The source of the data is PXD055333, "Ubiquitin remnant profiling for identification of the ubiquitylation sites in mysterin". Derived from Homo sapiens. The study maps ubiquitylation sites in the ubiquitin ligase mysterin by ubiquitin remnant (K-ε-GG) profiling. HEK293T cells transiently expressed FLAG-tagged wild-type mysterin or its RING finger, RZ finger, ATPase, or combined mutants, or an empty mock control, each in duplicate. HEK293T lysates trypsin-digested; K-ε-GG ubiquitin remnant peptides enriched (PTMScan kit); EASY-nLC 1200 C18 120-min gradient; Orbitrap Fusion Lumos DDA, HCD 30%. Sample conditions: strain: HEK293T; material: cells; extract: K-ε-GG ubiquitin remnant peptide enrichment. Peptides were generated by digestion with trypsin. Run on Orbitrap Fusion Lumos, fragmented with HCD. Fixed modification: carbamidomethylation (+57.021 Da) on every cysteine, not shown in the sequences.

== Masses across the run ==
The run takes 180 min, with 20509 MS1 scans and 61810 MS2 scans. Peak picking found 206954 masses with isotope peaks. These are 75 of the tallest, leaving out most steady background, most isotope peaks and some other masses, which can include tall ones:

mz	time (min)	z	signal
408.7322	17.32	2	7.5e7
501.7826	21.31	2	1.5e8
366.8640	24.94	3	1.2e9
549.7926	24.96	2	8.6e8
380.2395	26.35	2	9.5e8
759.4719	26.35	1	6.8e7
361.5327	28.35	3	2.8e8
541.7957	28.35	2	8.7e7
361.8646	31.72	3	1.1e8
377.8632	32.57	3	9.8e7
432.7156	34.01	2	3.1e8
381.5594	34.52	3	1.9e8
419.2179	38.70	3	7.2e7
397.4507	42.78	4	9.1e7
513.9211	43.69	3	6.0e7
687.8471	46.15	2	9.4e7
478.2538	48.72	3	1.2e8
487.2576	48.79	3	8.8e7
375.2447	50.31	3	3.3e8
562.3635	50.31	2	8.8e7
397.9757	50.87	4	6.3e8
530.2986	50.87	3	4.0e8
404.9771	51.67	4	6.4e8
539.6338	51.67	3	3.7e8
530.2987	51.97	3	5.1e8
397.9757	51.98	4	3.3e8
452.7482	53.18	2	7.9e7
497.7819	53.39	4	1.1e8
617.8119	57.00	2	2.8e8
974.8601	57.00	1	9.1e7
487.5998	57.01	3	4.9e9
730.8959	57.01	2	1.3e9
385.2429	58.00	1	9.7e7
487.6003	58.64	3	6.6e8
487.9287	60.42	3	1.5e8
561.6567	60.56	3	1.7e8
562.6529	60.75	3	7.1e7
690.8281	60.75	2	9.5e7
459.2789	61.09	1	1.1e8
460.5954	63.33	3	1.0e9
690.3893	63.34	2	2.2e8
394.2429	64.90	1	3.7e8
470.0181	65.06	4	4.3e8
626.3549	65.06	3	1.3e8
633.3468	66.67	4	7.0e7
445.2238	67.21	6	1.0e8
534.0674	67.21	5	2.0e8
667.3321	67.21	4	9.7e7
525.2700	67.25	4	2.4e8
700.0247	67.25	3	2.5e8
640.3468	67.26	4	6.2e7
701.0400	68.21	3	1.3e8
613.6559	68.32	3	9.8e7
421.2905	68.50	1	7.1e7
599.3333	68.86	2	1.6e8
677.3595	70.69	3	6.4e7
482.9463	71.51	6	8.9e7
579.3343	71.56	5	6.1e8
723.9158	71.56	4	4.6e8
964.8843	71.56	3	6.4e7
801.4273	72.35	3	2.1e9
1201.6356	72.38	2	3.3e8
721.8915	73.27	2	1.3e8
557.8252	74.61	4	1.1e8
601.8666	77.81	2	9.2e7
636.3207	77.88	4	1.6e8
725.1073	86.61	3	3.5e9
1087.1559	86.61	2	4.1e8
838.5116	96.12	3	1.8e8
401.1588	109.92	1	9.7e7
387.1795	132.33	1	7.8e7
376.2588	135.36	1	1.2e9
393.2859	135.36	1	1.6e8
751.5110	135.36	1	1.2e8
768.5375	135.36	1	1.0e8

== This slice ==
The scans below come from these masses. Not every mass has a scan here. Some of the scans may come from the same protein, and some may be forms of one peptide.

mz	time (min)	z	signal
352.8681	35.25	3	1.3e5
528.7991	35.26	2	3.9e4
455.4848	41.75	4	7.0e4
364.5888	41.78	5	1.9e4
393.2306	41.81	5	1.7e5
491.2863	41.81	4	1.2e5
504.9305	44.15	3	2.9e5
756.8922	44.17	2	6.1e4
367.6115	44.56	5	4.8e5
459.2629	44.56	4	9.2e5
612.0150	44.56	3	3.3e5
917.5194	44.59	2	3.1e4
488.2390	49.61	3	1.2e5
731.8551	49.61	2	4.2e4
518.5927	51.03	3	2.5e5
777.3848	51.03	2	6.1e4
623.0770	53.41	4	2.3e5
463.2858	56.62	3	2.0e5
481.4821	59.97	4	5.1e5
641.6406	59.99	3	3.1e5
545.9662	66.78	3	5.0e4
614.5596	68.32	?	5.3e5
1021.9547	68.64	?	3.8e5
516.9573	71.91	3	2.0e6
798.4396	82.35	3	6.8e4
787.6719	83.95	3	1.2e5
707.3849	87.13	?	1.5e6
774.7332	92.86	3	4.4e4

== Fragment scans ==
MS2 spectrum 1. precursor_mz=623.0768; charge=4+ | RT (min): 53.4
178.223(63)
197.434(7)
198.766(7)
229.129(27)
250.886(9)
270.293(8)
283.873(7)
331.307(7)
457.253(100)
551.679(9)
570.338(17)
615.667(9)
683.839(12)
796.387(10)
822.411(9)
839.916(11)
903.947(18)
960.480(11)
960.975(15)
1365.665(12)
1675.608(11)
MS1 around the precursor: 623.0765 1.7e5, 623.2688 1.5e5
Peptide: DPTSNK[GG]QQRPVPESQLLPGQR
Conf.: good
Could also be: -
Protein: Tyrosine-protein kinase Lyn (LYN, P07948)
Assignments: y4^2 at 229.129 | y4 at 457.253 | y5 at 570.338 | b13^2 at 796.387 | b14^2 at 839.916 | b15^2 at 903.947 | b16^2 at 960.480 | b16^2+i at 960.975 | b11 at 1365.665

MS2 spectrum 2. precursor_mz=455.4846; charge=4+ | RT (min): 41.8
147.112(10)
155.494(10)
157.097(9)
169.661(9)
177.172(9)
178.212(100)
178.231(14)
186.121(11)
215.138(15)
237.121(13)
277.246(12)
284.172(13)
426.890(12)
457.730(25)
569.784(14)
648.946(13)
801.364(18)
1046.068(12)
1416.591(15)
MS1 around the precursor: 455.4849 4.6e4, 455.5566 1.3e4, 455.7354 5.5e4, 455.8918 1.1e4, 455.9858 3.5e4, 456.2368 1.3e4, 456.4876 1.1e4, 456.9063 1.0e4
Peptide: VGK[GG]TYELLNCDKHK
Conf.: good
Could also be: -
Protein: Ribosomal RNA small subunit methyltransferase NEP1 (EMG1, Q92979)
Assignments: y1 at 147.112 | b2 at 157.097 | y2 at 284.172 | y7^2 at 457.730 | y9-H2O^2 at 569.784 | y6 at 801.364

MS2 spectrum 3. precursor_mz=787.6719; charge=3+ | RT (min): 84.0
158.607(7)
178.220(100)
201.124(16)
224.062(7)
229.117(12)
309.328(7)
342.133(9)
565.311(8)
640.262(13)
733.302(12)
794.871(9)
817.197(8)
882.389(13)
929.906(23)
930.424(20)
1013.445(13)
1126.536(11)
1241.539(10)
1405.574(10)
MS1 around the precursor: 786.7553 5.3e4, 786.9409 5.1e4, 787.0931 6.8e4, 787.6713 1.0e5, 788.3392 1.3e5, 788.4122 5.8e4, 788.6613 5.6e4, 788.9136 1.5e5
Peptide: VENCPDELYDIMK[GG]M[Oxidation]CWK
Conf.: good
Could also be: -
Protein: Tyrosine-protein kinase Lyn (LYN, P07948)
Assignments: a2 at 201.124 | b2 at 229.117 | y4 at 640.262 | PDELYD internal at 733.302 | y5 at 882.389 | y13^2 at 929.906 | y8 at 1241.539

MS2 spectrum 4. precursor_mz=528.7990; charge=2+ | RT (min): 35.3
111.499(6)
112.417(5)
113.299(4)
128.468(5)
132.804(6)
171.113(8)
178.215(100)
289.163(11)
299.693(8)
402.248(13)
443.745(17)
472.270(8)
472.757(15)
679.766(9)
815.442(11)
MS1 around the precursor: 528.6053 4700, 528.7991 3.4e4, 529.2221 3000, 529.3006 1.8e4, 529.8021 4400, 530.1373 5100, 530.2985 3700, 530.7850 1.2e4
Peptide: LGAGNK[GG]IGGR
Conf.: good
Could also be: -
Protein: Ribosomal RNA small subunit methyltransferase NEP1 (EMG1, Q92979)
Assignments: b2 at 171.113 | y3 at 289.163 | y4 at 402.248 | y8^2 at 443.745 | y7 at 815.442

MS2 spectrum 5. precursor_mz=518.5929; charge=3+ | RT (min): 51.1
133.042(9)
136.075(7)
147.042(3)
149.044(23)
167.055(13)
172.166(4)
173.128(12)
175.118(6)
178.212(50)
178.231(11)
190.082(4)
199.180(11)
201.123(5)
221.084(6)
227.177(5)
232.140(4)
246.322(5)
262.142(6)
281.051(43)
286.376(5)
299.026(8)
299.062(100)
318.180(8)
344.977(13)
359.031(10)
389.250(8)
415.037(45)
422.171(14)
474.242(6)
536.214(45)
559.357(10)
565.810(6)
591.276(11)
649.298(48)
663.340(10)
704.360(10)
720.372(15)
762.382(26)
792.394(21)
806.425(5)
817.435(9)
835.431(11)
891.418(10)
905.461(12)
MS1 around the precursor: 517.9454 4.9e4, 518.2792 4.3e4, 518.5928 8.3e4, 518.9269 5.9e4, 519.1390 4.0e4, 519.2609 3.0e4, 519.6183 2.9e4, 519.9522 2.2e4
Peptide: VGK[GG]TYELLNCDK
Conf.: firm
Could also be: -
Protein: Ribosomal RNA small subunit methyltransferase NEP1 (EMG1, Q92979)
Assignments: Imm-C(cam) at 133.042 | Imm-Y at 136.075 | y2 at 262.142 | y3 at 422.171 | y4 at 536.214 | y5 at 649.298 | b5 at 663.340 | y6 at 762.382 | b6 at 792.394 | y7 at 891.418 | b7 at 905.461

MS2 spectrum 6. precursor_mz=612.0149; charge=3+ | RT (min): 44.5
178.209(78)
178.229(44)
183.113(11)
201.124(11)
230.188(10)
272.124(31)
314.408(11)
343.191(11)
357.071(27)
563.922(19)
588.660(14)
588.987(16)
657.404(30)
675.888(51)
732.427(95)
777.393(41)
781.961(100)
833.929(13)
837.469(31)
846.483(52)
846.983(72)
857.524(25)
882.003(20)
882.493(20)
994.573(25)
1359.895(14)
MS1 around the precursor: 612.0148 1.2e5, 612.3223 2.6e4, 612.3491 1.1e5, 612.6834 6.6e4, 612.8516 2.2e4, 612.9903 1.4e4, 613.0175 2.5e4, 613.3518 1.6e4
Peptide: AAEVLNK[GG]HSLSGRPLK
Conf.: firm
Could also be: -
Protein: Heterogeneous nuclear ribonucleoprotein M (HNRNPM, P52272)
Assignments: SL-H2O internal at 183.113 | SL internal at 201.124 | b3 at 272.124 | y6 at 657.404 | y11^2 at 675.888 | y12^2 at 732.427 | y13^2 at 781.961 | y14-H2O^2 at 837.469 | y14^2 at 846.483 | y14^2+i at 846.983 | y8 at 857.524 | y15^2 at 882.003 | y9 at 994.573

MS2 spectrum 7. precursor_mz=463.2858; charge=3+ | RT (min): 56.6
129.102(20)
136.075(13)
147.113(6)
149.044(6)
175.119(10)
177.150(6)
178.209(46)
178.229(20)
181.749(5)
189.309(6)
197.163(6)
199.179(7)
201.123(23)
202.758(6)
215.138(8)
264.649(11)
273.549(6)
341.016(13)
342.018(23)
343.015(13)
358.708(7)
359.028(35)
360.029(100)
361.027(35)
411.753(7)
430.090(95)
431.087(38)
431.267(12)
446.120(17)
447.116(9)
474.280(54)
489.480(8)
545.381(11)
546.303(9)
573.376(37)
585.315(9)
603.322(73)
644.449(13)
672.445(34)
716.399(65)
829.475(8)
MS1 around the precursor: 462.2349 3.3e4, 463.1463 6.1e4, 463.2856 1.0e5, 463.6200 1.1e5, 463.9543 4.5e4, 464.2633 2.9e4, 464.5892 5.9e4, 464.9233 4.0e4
Peptide: KIIAFVLEGK[GG]R
Conf.: firm
Could also be: -
Protein: Trans-Golgi network integral membrane protein 2 (TGOLN2, O43493)
Assignments: y1 at 175.119 | y5^2 at 358.708 | IAFV internal at 431.267 | y3 at 474.280 | a5 at 545.381 | b5 at 573.376 | y4-H2O at 585.315 | y4 at 603.322 | a6 at 644.449 | b6 at 672.445 | y5 at 716.399

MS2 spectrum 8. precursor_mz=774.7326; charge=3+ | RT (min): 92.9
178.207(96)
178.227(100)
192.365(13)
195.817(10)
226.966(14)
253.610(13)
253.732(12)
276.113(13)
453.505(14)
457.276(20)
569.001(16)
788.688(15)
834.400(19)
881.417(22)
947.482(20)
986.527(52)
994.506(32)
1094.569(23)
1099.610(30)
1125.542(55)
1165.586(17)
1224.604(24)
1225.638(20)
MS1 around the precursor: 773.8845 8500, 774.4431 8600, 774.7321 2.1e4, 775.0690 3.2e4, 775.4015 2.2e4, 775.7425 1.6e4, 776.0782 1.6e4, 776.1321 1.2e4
Peptide: TLK[GG]PGTMSVQAFLEEANLMK
Conf.: good
Could also be: -
Protein: Tyrosine-protein kinase Lyn (LYN, P07948)
Assignments: b3 at 457.276 | y7 at 834.400 | y8 at 947.482 | y10 at 1165.586

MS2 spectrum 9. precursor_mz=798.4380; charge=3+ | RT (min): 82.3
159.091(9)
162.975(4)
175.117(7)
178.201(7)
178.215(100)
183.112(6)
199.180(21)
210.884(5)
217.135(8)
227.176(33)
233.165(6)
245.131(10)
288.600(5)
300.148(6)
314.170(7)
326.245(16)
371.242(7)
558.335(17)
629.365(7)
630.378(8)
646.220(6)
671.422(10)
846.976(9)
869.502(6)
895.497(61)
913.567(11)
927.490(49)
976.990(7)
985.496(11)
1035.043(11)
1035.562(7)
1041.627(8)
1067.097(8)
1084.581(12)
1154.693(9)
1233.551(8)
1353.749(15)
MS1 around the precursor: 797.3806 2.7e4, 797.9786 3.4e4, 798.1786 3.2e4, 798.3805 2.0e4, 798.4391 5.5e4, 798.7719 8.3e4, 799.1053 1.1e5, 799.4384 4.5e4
Peptide: LLVVDPETDEQLQK[GG]LGVQVR
Conf.: good
Could also be: -
Protein: Na(+)/H(+) exchange regulatory cofactor NHE-RF1 (NHERF1, O14745)
Assignments: y1 at 175.117 | a2 at 199.180 | b2 at 227.176 | VVD internal at 314.170 | b3 at 326.245 | y5 at 558.335 | y6 at 671.422 | y7 at 913.567 | y15^2 at 927.490 | y8 at 1041.627 | y9 at 1154.693

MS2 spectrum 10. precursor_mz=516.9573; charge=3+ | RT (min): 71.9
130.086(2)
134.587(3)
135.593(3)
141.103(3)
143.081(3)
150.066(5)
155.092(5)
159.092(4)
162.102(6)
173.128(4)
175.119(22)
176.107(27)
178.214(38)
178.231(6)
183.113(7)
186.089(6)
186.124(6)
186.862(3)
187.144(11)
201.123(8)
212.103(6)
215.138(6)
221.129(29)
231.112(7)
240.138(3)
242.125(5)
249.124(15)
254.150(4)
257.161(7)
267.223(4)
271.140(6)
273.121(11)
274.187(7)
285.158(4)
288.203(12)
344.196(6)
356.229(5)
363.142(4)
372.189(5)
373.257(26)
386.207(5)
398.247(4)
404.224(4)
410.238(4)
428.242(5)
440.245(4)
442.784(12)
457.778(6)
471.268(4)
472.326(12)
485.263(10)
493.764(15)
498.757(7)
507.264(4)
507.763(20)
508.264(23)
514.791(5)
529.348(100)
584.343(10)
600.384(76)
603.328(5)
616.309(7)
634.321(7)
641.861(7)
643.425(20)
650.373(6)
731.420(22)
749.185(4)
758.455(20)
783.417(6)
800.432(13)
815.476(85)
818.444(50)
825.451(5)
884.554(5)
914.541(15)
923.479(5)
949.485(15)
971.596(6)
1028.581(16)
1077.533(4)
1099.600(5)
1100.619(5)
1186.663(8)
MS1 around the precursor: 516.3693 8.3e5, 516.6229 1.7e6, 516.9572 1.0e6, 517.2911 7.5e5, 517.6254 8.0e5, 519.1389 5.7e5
Peptide: LK[GG]EVFSMAGVVVR
Conf.: firm
Could also be: -
Protein: Heterogeneous nuclear ribonucleoprotein M (HNRNPM, P52272)
Assignments: y1 at 175.119 | y2-NH3 at 257.161 | y2 at 274.187 | b2 at 356.229 | y3 at 373.257 | y4 at 472.326 | y5 at 529.348 | b4 at 584.343 | y6 at 600.384 | b6-H2O at 800.432 | b6 at 818.444 | b7 at 949.485 | b9 at 1077.533

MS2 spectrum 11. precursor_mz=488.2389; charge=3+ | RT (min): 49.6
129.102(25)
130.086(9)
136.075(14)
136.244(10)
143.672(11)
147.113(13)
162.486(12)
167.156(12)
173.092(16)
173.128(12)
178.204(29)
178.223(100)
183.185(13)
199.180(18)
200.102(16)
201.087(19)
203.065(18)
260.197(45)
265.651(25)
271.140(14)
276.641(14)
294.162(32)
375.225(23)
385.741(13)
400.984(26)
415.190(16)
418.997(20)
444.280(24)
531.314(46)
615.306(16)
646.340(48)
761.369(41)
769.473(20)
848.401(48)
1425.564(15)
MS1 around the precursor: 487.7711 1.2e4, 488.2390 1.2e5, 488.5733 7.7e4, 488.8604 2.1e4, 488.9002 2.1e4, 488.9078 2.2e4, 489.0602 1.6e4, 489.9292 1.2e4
Peptide: GK[GG]DSLSDDGVDLK
Conf.: firm
Could also be: -
Protein: Tyrosine-protein kinase Lyn (LYN, P07948)
Assignments: y1-H2O at 129.102 | y1-NH3 at 130.086 | y1 at 147.113 | y2 at 260.197 | y3 at 375.225 | b3 at 415.190 | y5 at 531.314 | b5 at 615.306 | y6 at 646.340 | y7 at 761.369 | y8 at 848.401

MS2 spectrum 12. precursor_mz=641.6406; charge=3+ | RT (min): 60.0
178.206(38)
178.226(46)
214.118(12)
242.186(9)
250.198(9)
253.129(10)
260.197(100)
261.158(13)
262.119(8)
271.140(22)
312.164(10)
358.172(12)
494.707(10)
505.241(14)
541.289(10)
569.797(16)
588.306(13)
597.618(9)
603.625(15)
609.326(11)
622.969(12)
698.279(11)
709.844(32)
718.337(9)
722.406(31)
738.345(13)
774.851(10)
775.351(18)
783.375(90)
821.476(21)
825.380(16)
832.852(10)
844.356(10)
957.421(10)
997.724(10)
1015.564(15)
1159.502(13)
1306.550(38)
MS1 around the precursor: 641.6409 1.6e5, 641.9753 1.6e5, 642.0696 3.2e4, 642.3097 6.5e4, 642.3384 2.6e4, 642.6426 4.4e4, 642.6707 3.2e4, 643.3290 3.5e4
Peptide: DK[GG]FNECGHVLYADIK
Conf.: firm
Could also be: -
Protein: Heterogeneous nuclear ribonucleoprotein M (HNRNPM, P52272)
Assignments: y2-H2O at 242.186 | b3^2 at 253.129 | y2 at 260.197 | FN internal at 262.119 | b2 at 358.172 | b3 at 505.241 | y10^2 at 588.306 | y5 at 609.326 | y12^2 at 709.844 | y6 at 722.406 | b12^2 at 774.851 | b12^2+i at 775.351 | y13^2 at 783.375 | y7 at 821.476 | y9 at 1015.564

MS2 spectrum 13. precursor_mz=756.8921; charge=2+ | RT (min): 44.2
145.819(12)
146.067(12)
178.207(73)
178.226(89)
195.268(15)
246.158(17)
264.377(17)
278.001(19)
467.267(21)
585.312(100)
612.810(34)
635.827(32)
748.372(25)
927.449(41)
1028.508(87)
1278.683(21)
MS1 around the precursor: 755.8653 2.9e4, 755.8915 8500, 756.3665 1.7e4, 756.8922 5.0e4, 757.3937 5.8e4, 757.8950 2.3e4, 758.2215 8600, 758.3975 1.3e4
Peptide: ELK[GG]TDNLPNQAR
Conf.: good
Could also be: -
Protein: Polypyrimidine tract-binding protein 3 (PTBP3, O95758)
Assignments: y2 at 246.158 | b3-H2O at 467.267 | y5 at 585.312 | y10^2 at 635.827 | prec-NH3^2 at 748.372 | y8 at 927.449 | y9 at 1028.508

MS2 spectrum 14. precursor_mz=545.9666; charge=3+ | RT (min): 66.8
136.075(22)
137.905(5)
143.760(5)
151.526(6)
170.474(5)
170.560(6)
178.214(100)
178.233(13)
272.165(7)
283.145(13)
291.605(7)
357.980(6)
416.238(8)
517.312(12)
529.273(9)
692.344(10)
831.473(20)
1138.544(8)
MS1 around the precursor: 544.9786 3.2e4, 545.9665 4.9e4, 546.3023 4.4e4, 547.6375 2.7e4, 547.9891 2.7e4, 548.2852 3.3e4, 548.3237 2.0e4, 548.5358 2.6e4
Peptide: YFGPNLLNTVK[GG]QK
Conf.: fair
Could also be: YFGPNLLNTVKQK[GG] [speculative]
The peaks do not settle the modification site.
Protein: DNA-directed RNA polymerase II subunit RPB7 (POLR2G, P62487)
Assignments, assuming the first: Imm-Y at 136.075 | a2 at 283.145 | y6^2 at 416.238 | y3 at 517.312 | b6 at 692.344 | y6 at 831.473

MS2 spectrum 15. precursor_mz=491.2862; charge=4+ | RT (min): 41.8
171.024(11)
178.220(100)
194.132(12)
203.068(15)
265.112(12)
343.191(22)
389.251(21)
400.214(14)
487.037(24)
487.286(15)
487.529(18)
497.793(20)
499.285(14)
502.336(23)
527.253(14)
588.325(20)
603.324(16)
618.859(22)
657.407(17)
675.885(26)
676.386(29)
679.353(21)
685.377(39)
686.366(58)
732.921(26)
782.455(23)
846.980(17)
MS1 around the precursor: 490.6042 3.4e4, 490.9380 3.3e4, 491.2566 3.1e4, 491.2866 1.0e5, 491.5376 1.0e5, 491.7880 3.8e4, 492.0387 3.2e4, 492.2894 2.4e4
Compared with scan 6, this peptide measures about 128.09 Da heavier. The peaks in common include scan 6's y6 and y11^2. Moved by the same mass: scan 6's b3 to 400.214 (b4 here).
Peptide: KAAEVLNK[GG]HSLSGRPLK
Conf.: good
Could also be: -
Protein: Heterogeneous nuclear ribonucleoprotein M (HNRNPM, P52272)
Assignments: b4 at 400.214 | prec-NH3^4 at 487.037 | prec-NH3^4+i at 487.286 | y9^2 at 497.793 | b5 at 499.285 | y15^3 at 588.325 | y10^2 at 618.859 | y6 at 657.407 | y11^2 at 675.885 | y11^2+i at 676.386

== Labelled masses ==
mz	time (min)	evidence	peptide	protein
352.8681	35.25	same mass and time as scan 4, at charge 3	LGAGNK[GG]IGGR	EMG1
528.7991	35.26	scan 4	LGAGNK[GG]IGGR	EMG1
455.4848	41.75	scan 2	VGK[GG]TYELLNCDKHK	EMG1
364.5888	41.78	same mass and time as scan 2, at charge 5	VGK[GG]TYELLNCDKHK	EMG1
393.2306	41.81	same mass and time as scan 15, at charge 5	KAAEVLNK[GG]HSLSGRPLK	HNRNPM
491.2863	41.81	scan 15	KAAEVLNK[GG]HSLSGRPLK	HNRNPM
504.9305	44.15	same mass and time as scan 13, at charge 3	ELK[GG]TDNLPNQAR	PTBP3
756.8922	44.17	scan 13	ELK[GG]TDNLPNQAR	PTBP3
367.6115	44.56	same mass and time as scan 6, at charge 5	AAEVLNK[GG]HSLSGRPLK	HNRNPM
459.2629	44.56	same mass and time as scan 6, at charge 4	AAEVLNK[GG]HSLSGRPLK	HNRNPM
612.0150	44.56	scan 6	AAEVLNK[GG]HSLSGRPLK	HNRNPM
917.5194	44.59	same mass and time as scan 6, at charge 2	AAEVLNK[GG]HSLSGRPLK	HNRNPM
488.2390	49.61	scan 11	GK[GG]DSLSDDGVDLK	LYN
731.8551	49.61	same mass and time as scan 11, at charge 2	GK[GG]DSLSDDGVDLK	LYN
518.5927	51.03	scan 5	VGK[GG]TYELLNCDK	EMG1
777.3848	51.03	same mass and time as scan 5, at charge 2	VGK[GG]TYELLNCDK	EMG1
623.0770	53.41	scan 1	DPTSNK[GG]QQRPVPESQLLPGQR	LYN
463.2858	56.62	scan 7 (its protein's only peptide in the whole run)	KIIAFVLEGK[GG]R	TGOLN2 (rests on one peptide)
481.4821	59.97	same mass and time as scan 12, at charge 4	DK[GG]FNECGHVLYADIK	HNRNPM
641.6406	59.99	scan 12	DK[GG]FNECGHVLYADIK	HNRNPM
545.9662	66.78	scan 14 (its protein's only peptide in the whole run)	YFGPNLLNTVK[GG]QK (site uncertain)	POLR2G (rests on one peptide)
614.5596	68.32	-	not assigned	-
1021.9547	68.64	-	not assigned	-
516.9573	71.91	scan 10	LK[GG]EVFSMAGVVVR	HNRNPM
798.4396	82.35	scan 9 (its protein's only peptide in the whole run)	LLVVDPETDEQLQK[GG]LGVQVR	NHERF1 (rests on one peptide)
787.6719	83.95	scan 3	VENCPDELYDIMK[GG]M[Oxidation]CWK	LYN
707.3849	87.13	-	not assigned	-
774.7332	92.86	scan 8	TLK[GG]PGTMSVQAFLEEANLMK	LYN

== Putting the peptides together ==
- Scans 1, 3, 8 and 11: 4 peptides of Tyrosine-protein kinase Lyn (LYN, P07948). These scans cover residues 8-20, 35-55, 276-295 and 465-481 of its 512 residues.
- Scans 2, 4 and 5: 3 peptides of Ribosomal RNA small subunit methyltransferase NEP1 (EMG1, Q92979). These scans cover residues 32-41 and 57-70 of its 244 residues.
- Scans 6, 10, 12 and 15: 4 peptides of Heterogeneous nuclear ribonucleoprotein M (HNRNPM, P52272). These scans cover residues 127-143, 220-232 and 671-685 of its 730 residues.